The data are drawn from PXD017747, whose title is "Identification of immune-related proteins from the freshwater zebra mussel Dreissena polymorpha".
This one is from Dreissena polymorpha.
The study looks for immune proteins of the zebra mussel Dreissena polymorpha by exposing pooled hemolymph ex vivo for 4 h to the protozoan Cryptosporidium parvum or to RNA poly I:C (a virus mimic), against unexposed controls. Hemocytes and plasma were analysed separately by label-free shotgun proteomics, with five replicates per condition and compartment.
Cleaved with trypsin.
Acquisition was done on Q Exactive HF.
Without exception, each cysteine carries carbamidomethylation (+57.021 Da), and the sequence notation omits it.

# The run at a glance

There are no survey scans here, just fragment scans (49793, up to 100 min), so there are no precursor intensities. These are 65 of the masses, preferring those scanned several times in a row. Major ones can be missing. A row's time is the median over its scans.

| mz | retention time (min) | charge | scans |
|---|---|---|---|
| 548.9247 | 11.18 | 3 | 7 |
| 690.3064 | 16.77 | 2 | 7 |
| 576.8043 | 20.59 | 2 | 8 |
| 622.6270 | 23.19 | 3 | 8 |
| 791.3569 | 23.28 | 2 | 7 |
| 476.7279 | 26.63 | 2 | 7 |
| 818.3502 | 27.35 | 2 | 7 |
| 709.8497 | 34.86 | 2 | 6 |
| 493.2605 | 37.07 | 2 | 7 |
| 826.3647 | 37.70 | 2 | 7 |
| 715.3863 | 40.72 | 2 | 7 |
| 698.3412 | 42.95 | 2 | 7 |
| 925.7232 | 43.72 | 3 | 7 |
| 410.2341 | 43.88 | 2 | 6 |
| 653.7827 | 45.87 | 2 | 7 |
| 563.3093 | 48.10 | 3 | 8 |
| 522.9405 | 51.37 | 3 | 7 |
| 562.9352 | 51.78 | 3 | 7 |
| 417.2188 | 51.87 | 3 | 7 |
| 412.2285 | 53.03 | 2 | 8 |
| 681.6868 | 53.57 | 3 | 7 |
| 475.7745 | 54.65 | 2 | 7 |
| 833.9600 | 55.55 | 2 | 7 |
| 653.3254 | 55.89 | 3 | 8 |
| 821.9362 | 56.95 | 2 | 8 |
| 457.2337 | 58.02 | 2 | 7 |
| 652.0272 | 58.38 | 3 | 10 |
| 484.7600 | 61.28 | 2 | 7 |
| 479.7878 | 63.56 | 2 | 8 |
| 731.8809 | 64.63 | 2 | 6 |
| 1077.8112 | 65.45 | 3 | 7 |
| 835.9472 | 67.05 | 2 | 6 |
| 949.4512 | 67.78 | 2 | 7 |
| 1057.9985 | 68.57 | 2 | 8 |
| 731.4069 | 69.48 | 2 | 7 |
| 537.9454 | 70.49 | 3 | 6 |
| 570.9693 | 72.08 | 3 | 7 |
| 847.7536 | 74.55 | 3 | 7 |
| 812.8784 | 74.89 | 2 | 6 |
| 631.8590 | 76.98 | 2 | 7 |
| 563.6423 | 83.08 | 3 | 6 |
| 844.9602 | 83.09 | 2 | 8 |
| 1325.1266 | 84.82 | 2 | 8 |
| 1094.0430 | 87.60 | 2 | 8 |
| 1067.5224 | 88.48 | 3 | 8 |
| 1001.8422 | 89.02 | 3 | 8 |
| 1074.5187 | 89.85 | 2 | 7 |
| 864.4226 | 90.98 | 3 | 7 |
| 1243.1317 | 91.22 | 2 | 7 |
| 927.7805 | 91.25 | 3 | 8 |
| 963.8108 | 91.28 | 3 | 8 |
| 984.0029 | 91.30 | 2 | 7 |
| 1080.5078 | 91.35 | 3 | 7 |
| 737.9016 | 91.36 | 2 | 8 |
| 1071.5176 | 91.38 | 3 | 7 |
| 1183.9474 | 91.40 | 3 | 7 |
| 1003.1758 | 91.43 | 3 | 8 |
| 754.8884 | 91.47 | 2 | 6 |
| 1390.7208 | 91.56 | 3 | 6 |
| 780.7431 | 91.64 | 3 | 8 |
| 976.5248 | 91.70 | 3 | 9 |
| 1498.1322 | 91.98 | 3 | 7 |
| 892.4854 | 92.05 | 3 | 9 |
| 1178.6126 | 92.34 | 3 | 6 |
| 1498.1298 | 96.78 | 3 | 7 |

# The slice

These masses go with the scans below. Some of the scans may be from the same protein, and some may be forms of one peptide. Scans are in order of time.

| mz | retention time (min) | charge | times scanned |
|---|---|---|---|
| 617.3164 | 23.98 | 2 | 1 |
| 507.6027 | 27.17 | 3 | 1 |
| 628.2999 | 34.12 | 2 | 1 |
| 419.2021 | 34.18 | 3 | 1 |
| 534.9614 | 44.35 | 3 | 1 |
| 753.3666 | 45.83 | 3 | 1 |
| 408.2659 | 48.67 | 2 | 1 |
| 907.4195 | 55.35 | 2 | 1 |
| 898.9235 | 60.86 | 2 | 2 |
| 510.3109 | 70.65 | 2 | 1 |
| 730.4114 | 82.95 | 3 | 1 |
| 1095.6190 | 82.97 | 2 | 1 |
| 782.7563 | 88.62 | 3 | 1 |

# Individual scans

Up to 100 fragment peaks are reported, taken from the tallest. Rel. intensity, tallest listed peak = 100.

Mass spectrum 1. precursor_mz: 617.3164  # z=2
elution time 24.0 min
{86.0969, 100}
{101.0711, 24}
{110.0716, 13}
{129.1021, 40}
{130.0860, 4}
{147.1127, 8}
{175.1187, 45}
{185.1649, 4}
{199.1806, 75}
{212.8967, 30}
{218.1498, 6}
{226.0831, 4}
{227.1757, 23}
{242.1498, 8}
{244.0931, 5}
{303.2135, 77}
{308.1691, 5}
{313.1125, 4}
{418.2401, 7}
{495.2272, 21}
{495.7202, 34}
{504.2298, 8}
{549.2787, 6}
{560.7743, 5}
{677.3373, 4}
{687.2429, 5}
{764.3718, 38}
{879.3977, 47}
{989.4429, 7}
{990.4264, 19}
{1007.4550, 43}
Marked peaks: 86.0969: immonium L/I, 303.2135: y2, 199.1806: a2, 879.3977: y7, 175.1187: y1, 1007.4550: y8, 764.3718: y6, 495.7202: y8-17^2+, 101.0711: immonium Q, 227.1757: b2, 495.2272: y8-18^2+, 990.4264: y8-17, 242.1498: int LQ, 504.2298: y8^2+, 989.4429: y8-18, 418.2401: y3, 549.2787: y4, 560.7743: y9^2+, 244.0931: int QD, 677.3373: y5
Proposed peptide: LLQDSQMDKR, probability 0.99

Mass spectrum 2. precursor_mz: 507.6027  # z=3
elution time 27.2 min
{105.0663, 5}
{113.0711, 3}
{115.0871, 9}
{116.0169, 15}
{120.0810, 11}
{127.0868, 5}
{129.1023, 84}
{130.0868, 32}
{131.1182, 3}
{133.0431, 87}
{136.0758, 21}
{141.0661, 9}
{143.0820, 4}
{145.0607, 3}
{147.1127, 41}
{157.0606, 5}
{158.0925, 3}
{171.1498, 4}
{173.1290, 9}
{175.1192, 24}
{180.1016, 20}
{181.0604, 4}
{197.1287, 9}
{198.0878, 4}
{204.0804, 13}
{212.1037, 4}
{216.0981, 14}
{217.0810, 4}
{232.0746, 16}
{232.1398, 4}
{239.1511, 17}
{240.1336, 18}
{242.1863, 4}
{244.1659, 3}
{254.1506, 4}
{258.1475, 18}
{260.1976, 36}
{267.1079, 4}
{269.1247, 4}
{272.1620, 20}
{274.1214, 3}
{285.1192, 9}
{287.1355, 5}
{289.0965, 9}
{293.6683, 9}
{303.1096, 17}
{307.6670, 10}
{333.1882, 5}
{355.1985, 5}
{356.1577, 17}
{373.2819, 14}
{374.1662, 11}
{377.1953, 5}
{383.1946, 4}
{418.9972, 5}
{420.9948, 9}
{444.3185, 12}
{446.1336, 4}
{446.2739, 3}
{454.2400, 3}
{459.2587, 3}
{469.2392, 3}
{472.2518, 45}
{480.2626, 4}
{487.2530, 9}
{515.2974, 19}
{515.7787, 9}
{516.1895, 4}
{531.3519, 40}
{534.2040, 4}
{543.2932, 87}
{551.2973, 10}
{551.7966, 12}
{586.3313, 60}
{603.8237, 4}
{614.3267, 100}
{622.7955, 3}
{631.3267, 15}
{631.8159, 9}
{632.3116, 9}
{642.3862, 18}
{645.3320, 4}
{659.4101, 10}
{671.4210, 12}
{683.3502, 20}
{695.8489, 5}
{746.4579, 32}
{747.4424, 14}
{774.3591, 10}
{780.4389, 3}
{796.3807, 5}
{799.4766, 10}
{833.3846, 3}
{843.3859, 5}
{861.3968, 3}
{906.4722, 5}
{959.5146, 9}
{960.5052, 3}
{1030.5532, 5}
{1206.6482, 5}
Marked peaks: 614.3267: b6, 543.2932: b5, 133.0431: immonium C(cam), 129.1023: y1-18, 586.3313: a6, 472.2518: b4, 147.1127: y1, 531.3519: y5, 260.1976: y2, 130.0868: y1-17, 272.1620: int SAI, 515.2974: a5, 642.3862: y6-17, 239.1511: b2-17, 373.2819: y3, 444.3185: y4, 374.1662: int SQSA, 120.0810: b2-17^2+, 659.4101: y6, 774.3591: b7, 307.6670: b6^2+, 906.4722: y8, 287.1355: int QSA, 843.3859: b8-18, 269.1247: int QSA-18, 242.1863: y2-18, 254.1506: int SAI-18, 861.3968: b8, 454.2400: b4-18
Proposed peptide: VRSEAACSQSAILK at M+1, probability 0.99

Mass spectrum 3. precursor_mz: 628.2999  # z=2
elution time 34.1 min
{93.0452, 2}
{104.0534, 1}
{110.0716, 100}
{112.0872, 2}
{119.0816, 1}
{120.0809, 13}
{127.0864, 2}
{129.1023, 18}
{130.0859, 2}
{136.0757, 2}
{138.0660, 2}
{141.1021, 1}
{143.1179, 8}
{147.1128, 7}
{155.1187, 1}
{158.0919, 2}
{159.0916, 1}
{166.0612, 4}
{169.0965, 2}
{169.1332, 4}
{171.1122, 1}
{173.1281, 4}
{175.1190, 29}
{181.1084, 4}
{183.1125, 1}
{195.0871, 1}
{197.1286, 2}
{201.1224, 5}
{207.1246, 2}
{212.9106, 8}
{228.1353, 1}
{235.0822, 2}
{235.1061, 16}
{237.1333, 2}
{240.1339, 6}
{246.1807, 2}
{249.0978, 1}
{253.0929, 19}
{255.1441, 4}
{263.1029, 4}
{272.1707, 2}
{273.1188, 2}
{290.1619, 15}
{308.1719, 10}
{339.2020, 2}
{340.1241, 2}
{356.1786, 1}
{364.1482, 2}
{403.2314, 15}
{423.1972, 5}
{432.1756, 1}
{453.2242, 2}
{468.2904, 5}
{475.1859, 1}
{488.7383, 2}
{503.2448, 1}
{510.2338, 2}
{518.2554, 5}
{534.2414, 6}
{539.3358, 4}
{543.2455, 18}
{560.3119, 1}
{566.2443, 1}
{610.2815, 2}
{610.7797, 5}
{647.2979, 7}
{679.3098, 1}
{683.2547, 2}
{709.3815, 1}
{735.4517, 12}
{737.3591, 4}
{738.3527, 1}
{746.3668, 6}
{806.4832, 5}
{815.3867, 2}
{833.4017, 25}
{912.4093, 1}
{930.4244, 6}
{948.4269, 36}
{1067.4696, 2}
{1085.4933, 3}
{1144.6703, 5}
Marked peaks: 110.0716: immonium H, 948.4269: y8, 175.1190: y1, 833.4017: y7, 253.0929: int HD, 543.2455: y9^2+, 403.2314: y3, 290.1619: b3-18, 308.1719: b3, 143.1179: a2, 647.2979: y5, 746.3668: y6, 930.4244: y8-18, 534.2414: y9-18^2+, 423.1972: b4, 518.2554: y4, 1085.4933: y9, 273.1188: y2-17, 158.0919: y1-17, 112.0872: immonium R-17, 815.3867: y7-18, 340.1241: int HDS, 510.2338: b5, 1067.4696: y9-18, 738.3527: b7, 171.1122: b2
Proposed peptide: GLHDSVEDIDR, probability 0.99

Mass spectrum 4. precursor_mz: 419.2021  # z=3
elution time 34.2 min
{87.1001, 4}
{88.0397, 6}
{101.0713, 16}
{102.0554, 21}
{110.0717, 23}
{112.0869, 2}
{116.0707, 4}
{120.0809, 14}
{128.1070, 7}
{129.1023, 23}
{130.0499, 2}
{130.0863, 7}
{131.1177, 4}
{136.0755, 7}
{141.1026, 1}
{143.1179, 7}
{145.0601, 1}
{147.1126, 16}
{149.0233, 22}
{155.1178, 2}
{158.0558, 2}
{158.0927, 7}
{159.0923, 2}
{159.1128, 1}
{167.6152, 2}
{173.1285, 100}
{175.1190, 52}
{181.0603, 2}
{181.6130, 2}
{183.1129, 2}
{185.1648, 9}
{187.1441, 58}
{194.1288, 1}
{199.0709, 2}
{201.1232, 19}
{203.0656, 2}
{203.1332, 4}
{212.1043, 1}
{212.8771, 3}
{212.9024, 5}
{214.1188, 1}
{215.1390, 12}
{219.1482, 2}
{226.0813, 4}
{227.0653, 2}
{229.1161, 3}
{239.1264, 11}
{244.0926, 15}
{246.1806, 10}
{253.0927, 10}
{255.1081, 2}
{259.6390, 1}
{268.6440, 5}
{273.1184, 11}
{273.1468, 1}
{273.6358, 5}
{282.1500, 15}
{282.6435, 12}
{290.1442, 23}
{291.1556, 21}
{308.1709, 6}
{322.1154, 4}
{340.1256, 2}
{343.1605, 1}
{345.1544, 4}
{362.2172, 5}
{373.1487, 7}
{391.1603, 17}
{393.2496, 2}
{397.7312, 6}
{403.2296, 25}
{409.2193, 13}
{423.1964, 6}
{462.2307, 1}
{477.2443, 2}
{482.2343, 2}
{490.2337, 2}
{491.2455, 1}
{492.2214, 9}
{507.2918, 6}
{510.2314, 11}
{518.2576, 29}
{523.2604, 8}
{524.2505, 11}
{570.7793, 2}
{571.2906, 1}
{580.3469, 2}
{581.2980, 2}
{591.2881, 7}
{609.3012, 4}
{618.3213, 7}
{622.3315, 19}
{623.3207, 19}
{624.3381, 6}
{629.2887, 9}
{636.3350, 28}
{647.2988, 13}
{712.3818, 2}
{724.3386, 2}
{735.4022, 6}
Same neutral mass as scan 3, at another charge and at about the same time. The peaks in common include that scan's b3, b4, b5, y1, y3, y4 and y5.
Marked peaks: 175.1190: y1, 518.2576: y4, 403.2296: y3, 290.1442: y2, 110.0717: immonium H, 102.0554: immonium E, 647.2988: y5, 510.2314: b5, 273.1184: y2-17, 492.2214: b5-18, 629.2887: y5-18, 158.0927: y1-17, 143.1179: a2, 591.2881: b6-18, 308.1709: b3, 423.1964: b4, 88.0397: immonium D, 609.3012: b6, 322.1154: int HDS-18, 112.0869: immonium R-17, 340.1256: int HDS, 482.2343: a5, 212.1043: b4^2+
Proposed peptide: GLHDSVEDIDR, probability 0.99

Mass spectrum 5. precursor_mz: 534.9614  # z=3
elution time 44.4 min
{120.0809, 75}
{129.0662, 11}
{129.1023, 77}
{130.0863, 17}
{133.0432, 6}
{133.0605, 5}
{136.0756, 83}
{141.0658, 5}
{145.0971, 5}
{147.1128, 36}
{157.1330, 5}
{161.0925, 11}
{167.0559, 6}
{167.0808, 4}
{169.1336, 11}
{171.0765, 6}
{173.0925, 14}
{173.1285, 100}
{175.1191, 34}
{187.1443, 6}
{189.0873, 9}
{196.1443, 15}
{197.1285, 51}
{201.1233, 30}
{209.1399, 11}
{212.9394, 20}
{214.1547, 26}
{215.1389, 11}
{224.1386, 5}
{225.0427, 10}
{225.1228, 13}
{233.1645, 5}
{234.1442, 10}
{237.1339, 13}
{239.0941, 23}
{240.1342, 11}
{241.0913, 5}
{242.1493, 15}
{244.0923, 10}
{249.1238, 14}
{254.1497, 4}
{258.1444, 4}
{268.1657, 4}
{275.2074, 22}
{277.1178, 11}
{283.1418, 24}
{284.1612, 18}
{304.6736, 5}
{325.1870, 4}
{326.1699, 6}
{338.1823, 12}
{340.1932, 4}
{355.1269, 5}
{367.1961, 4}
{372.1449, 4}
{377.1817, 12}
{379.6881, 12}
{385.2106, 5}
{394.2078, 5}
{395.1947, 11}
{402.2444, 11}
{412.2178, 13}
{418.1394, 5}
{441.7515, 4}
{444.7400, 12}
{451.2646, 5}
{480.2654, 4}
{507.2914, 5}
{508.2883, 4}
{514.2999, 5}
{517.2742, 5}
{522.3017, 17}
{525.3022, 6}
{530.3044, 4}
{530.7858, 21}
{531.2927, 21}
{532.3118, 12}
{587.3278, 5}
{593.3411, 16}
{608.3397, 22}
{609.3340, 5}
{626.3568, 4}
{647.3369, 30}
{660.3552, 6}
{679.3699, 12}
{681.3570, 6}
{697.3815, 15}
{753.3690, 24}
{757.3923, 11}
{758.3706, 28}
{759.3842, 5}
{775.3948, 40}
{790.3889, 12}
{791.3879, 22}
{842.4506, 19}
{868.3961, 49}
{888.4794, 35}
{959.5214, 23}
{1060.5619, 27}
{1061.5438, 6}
Marked peaks: 129.1023: y1-18, 775.3948: y6, 147.1128: y1, 888.4794: y7, 647.3369: y5, 758.3706: y6-17, 1060.5619: y9, 214.1547: a2, 959.5214: y8, 275.2074: y2, 530.7858: y9^2+, 130.0863: y1-17, 242.1493: b2, 697.3815: b7-18, 412.2178: b4-18, 225.1228: b2-17, 444.7400: y7^2+, 532.3118: y4, 379.6881: y6-17^2+, 757.3923: y6-18, 525.3022: b5-18, 326.1699: b3-17, 224.1386: b2-18, 587.3278: y10^2+, 514.2999: y4-18, 258.1444: y4-17^2+, 626.3568: b6-18, 480.2654: y8^2+, 325.1870: b3-18
Proposed peptide: QLTSLTALQDQEKK, probability 0.99

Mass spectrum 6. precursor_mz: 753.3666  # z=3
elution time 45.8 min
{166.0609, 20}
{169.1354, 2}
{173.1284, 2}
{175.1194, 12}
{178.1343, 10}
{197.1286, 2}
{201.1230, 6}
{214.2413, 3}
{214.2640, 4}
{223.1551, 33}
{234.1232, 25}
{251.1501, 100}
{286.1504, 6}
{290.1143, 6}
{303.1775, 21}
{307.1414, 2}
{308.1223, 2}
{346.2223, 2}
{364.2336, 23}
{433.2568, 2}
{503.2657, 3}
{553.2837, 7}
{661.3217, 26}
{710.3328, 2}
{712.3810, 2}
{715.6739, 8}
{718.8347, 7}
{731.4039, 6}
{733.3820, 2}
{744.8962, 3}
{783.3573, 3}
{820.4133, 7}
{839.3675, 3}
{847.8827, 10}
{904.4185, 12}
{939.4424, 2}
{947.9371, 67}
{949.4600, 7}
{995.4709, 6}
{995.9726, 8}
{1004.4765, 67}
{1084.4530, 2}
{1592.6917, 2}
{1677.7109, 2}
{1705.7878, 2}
Marked peaks: 251.1501: b2, 947.9371: y16^2+, 1004.4765: y17^2+, 223.1551: a2, 661.3217: y11^2+, 364.2336: b3, 303.1775: y2, 904.4185: y15^2+, 175.1194: y1, 847.8827: y14^2+, 715.6739: y18^3+, 995.9726: y17-17^2+, 553.2837: y9^2+, 949.4600: y8, 820.4133: y7, 718.8347: y12^2+, 286.1504: y2-17, 201.1230: int IS, 995.4709: y17-18^2+, 783.3573: y13^2+, 839.3675: y14-17^2+, 1677.7109: y14-17, 173.1284: int IS-28, 433.2568: b4-18, 733.3820: y6, 346.2223: b3-18
Proposed peptide: LHISIEEDSERESLTSEQR, probability 0.99

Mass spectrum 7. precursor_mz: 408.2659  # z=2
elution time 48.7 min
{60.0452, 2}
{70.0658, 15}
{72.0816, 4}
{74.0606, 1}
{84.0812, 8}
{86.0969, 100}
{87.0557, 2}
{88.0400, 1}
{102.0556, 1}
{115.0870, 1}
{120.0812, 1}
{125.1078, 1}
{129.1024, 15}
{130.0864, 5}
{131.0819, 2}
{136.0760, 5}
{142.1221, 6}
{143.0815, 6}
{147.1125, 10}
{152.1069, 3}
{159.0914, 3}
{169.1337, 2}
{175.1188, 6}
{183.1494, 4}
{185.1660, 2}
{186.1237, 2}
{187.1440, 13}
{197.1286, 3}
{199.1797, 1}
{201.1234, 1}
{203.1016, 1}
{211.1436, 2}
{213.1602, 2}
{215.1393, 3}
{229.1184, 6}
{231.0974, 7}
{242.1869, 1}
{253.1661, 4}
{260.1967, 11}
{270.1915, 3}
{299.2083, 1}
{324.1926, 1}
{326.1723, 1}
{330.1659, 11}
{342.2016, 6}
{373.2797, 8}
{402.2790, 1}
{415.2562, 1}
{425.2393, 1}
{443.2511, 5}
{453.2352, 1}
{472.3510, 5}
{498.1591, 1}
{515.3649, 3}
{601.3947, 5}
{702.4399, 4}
Marked peaks: 86.0969: immonium L/I, 129.1024: y1-18, 187.1440: a2, 260.1967: y2, 330.1659: int TEV, 147.1125: y1, 84.0812: immonium K-17, 373.2797: y3, 231.0974: int TE, 342.2016: int EVL, 229.1184: int EV, 601.3947: y5, 472.3510: y4, 443.2511: b4, 130.0864: y1-17, 702.4399: y6, 72.0816: immonium V, 197.1286: b2-18, 215.1393: b2, 213.1602: int VL, 185.1660: int VL-28, 242.1869: y2-18, 203.1016: int TE-28, 425.2393: b4-18, 74.0606: immonium T, 201.1234: int EV-28, 415.2562: a4, 326.1723: b3-18, 102.0556: immonium E, 324.1926: int EVL-18
Proposed peptide: LTEVLLK, probability 0.99

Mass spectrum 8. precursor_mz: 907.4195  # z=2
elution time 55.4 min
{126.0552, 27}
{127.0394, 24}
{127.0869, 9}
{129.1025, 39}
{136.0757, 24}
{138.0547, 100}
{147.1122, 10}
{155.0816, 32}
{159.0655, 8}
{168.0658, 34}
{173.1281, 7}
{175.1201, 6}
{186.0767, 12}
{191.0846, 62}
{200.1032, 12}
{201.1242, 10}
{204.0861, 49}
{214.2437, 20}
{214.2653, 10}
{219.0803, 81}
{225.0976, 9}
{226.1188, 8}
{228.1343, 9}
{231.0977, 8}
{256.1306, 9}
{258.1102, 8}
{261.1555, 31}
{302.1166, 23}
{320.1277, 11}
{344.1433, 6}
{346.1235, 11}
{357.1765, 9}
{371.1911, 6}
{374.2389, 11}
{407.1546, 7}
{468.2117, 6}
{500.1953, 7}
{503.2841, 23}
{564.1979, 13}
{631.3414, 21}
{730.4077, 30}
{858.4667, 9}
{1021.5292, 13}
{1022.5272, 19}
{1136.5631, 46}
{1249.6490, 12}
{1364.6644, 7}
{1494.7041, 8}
Marked peaks: 219.0803: b2, 191.0846: a2, 1136.5631: y9, 129.1025: y1-18, 155.0816: b2-64, 261.1555: y2, 730.4077: y6, 136.0757: immonium Y, 302.1166: b3-18, 503.2841: y4, 631.3414: y5, 1022.5272: y8 M+1, 564.1979: b5, 1021.5292: y8, 1249.6490: y10, 346.1235: int TED, 320.1277: b3, 374.2389: y3, 147.1122: y1, 858.4667: y7, 256.1306: b3-64, 357.1765: int VQE, 228.1343: int QV, 231.0977: int TE, 258.1102: int QE, 1364.6644: y11, 407.1546: int DYQ, 500.1953: b5-64, 344.1433: int DID, 371.1911: int QEL
Proposed peptide: M[+15.9949]ATEDIDYQVQELNK at M+1, probability 0.99

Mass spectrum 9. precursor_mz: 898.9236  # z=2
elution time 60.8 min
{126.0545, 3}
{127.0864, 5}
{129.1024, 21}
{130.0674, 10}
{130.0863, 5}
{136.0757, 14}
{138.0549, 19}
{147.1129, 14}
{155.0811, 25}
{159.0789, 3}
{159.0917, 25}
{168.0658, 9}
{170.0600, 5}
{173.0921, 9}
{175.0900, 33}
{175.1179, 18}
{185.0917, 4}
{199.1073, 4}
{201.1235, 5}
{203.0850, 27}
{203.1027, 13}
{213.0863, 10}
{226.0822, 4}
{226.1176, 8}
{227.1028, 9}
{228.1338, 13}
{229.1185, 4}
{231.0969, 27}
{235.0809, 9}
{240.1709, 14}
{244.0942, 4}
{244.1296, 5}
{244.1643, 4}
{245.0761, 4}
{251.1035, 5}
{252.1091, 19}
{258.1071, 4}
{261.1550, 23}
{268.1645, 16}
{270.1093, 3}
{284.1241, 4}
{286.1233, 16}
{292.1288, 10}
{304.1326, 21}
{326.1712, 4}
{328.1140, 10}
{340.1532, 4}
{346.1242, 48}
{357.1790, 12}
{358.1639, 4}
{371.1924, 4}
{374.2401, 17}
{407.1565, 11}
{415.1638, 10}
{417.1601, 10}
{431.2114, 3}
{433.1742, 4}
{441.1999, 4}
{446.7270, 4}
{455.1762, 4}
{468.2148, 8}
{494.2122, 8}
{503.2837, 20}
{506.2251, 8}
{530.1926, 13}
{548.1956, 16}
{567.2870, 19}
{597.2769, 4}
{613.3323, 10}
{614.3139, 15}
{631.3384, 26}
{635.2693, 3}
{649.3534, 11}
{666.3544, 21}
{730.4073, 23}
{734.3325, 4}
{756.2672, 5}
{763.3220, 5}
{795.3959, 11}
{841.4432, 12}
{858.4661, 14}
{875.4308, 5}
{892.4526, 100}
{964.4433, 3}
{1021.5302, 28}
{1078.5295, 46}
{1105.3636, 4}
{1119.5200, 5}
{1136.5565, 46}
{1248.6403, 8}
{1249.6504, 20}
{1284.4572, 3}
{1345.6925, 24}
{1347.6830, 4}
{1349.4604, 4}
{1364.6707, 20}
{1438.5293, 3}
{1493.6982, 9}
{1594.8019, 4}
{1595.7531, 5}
Marked peaks: 346.1242: int TED, 1136.5565: y9, 175.0900: a2, 1021.5302: y8, 203.0850: b2, 631.3384: y5, 261.1550: y2, 730.4073: y6, 129.1024: y1-18, 304.1326: b3, 1364.6707: y11, 1249.6504: y10, 503.2837: y4, 374.2401: y3, 286.1233: b3-18, 548.1956: b5, 614.3139: y5-17, 136.0757: immonium Y, 858.4661: y7, 147.1129: y1, 530.1926: b5-18, 841.4432: y7-17, 357.1790: int VQE, 407.1565: int DYQ, 415.1638: b4-18, 328.1140: int TED-18, 417.1601: int ATED, 613.3323: y5-18, 1493.6982: y12, 506.2251: int DYQV, 1119.5200: y9-17, 244.1296: y2-17, 130.0863: y1-17, 371.1924: int QEL, 433.1742: b4
Proposed peptide: MATEDIDYQVQELNK, probability 0.99

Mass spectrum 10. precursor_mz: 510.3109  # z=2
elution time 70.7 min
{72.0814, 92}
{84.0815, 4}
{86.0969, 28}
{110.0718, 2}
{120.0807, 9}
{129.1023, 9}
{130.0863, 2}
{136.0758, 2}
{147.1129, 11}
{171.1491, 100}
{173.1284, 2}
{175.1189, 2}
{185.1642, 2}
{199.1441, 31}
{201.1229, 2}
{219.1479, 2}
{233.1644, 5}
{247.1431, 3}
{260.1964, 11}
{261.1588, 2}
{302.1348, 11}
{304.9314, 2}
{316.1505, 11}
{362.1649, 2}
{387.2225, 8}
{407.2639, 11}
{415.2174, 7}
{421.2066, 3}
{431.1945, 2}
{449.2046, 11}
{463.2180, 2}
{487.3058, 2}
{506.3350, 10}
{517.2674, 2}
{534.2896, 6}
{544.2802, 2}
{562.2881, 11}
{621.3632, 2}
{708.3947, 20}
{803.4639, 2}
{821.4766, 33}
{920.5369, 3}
Marked peaks: 171.1491: a2, 72.0814: immonium V, 821.4766: y7, 199.1441: b2, 86.0969: immonium L/I, 708.3947: y6, 147.1129: y1, 302.1348: int SDV, 260.1964: y2, 407.2639: y3, 316.1505: int LSD, 449.2046: int SDVF, 506.3350: y4, 120.0807: immonium F, 129.1023: y1-18, 415.2174: int VLSD, 233.1644: int FI-28, 84.0815: immonium K-17, 247.1431: int VF, 920.5369: y8, 261.1588: int FI, 621.3632: y5, 173.1284: int LS-28, 130.0863: y1-17, 219.1479: int VF-28, 201.1229: int LS, 803.4639: y7-18
Proposed peptide: VVLSDVFIK, probability 0.99

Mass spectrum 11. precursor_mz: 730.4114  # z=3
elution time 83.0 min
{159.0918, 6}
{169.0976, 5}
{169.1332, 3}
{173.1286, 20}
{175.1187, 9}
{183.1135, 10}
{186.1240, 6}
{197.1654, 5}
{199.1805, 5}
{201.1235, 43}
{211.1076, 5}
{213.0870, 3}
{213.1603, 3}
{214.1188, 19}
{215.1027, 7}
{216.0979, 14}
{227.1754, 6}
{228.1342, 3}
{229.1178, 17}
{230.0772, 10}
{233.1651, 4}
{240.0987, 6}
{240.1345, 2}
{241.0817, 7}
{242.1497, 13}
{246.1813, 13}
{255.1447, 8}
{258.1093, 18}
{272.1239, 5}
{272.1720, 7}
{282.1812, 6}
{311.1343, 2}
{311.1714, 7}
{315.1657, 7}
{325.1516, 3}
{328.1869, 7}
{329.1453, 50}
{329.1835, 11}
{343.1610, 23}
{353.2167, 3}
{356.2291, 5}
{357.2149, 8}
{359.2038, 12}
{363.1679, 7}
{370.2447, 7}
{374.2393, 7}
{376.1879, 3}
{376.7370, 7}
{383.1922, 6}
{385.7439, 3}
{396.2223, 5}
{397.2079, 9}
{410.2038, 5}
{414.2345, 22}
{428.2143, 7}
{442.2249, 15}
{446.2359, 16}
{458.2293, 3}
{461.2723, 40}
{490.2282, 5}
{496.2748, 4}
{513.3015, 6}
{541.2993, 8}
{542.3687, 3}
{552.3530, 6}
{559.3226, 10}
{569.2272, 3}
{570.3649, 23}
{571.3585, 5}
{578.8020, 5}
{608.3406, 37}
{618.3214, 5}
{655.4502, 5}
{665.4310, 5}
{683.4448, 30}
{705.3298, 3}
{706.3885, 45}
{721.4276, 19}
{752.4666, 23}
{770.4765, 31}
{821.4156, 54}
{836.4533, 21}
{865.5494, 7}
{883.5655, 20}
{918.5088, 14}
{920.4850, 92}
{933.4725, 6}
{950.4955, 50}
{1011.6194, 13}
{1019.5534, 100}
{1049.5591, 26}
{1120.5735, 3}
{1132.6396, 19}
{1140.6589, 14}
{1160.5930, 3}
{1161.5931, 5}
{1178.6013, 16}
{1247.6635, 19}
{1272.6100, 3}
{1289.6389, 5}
Marked peaks: 329.1453: int VND, 950.4955: y8, 461.2723: y4, 608.3406: y5, 770.4765: b7, 683.4448: b6, 1049.5591: y9, 752.4666: b7-18, 343.1610: int EVN, 570.3649: b5, 836.4533: y7, 883.5655: b8, 721.4276: y6, 1178.6013: y10, 1140.6589: b10, 1011.6194: b9, 246.1813: y2, 329.1835: int LQS, 357.2149: y3-17, 865.5494: b8-18, 376.7370: b7-18^2+, 311.1714: int LQS-18, 315.1657: int SQV, 363.1679: int FSQ, 370.2447: b3, 374.2393: y3, 933.4725: y8-17, 552.3530: b5-18, 665.4310: b6-18, 356.2291: y3-18, 490.2282: int NDLF, 1289.6389: y11-17, 655.4502: a6, 353.2167: b3-17, 385.7439: b7^2+, 376.1879: int DLF, 1160.5930: y10-18, 542.3687: a5, 325.1516: int EVN-18
Proposed peptide: KLQSLISLQEVNDLFSQVK, probability 0.99

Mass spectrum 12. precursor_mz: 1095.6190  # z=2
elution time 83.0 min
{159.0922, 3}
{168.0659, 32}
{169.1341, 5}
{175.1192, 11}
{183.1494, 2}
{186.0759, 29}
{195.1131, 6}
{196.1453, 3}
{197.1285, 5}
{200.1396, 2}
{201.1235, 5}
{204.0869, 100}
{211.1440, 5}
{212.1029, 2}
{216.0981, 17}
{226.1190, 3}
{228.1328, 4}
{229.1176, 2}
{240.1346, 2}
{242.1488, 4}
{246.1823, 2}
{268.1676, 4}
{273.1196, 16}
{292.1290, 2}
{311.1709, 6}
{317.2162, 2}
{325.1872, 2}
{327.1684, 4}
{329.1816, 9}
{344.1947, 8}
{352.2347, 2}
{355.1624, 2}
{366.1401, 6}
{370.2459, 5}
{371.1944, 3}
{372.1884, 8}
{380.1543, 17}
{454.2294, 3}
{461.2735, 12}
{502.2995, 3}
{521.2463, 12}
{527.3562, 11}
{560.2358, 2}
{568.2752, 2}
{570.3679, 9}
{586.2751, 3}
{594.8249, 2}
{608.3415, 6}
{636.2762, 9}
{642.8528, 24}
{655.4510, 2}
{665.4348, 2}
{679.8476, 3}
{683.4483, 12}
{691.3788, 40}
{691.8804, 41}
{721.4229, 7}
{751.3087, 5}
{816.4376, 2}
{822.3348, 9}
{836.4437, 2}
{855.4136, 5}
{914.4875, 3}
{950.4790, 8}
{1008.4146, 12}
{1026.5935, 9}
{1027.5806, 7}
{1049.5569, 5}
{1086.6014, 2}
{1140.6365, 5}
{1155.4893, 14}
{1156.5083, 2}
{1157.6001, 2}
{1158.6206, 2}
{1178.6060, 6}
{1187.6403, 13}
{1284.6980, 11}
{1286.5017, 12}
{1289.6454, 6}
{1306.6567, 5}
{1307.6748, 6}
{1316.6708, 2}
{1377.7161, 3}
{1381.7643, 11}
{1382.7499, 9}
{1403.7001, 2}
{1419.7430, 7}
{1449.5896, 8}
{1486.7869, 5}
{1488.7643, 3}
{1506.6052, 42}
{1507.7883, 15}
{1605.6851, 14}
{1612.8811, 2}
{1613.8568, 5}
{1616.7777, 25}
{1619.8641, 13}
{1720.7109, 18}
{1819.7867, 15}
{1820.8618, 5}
Marked peaks: 1619.8641: y14, 461.2735: y4, 683.4483: b6, 570.3679: b5, 950.4790: y8, 721.4229: y6, 1419.7430: y12, 608.3415: y5, 1178.6060: y10, 1289.6454: y11-17, 370.2459: b3, 1049.5569: y9, 1306.6567: y11, 1488.7643: y13-18, 655.4510: a6, 1086.6014: precursor-17^2+, 246.1823: y2, 352.2347: b3-18, 665.4348: b6-18, 836.4437: y7
Proposed peptide: KLQSLISLQEVNDLFSQVK at M+1, probability 0.90

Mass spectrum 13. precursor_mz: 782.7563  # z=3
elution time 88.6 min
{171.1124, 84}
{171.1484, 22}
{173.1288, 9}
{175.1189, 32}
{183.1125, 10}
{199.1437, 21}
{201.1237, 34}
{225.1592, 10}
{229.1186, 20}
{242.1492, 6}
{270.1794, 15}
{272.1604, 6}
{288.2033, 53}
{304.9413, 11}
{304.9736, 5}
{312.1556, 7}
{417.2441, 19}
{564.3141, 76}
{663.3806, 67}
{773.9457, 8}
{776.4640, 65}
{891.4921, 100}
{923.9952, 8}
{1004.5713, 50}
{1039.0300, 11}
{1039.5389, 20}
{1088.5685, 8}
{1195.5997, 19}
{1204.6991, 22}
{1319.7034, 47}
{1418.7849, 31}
Marked peaks: 891.4921: y7, 171.1124: b2, 564.3141: y4, 663.3806: y5, 776.4640: y6, 288.2033: y2, 1004.5713: y8, 1319.7034: y11, 201.1237: int VT, 175.1189: y1, 1418.7849: y12, 1204.6991: y10, 1039.5389: y18^2+ M+1, 229.1186: int LD, 417.2441: y3, 270.1794: b3, 1039.0300: y18^2+, 183.1125: int VT-18, 173.1288: int VT-28, 773.9457: y13^2+, 1088.5685: y19^2+, 923.9952: y16^2+, 272.1604: int AVT
Proposed peptide: VAVTENGEKVDSLLDLVFELR, probability 0.99

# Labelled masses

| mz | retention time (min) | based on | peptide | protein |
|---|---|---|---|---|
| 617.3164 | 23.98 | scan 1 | LLQDSQMDKR | Uncharacterized protein (A0A9D3YCU6) |
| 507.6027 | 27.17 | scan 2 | VRSEAACSQSAILK at M+1 | Uncharacterized protein (A0A9D3YCU6) |
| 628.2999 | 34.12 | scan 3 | GLHDSVEDIDR | Uncharacterized protein (A0A9D3YCU6) |
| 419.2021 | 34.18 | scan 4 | GLHDSVEDIDR | Uncharacterized protein (A0A9D3YCU6) |
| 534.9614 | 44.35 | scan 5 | QLTSLTALQDQEKK | Uncharacterized protein (A0A9D3YCU6) |
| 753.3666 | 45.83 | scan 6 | LHISIEEDSERESLTSEQR | Uncharacterized protein (A0A9D3YCU6) |
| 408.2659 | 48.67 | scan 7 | LTEVLLK | Uncharacterized protein (A0A9D3YCU6) |
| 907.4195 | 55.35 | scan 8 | M[+15.9949]ATEDIDYQVQELNK at M+1 | Uncharacterized protein (A0A9D3YCU6) |
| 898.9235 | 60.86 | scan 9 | MATEDIDYQVQELNK | Uncharacterized protein (A0A9D3YCU6) |
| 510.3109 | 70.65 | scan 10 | VVLSDVFIK | Uncharacterized protein (A0A9D3YCU6) |
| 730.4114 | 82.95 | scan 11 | KLQSLISLQEVNDLFSQVK | Uncharacterized protein (A0A9D3YCU6) |
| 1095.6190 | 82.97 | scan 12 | KLQSLISLQEVNDLFSQVK at M+1 | Uncharacterized protein (A0A9D3YCU6) |
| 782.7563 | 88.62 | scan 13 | VAVTENGEKVDSLLDLVFELR | Uncharacterized protein (A0A9D3YCU6) |

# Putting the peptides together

- Scans 1, 2, 3, 4, 5, 6, 7, 8, 9, 10, 11, 12 and 13: 10 peptides of Uncharacterized protein (DPMN_083583, A0A9D3YCU6). These scans cover residues 9-29, 153-171, 208-232, 243-251, 263-272, 277-283, 286-300, 345-363 and 532-545 of its 552 residues.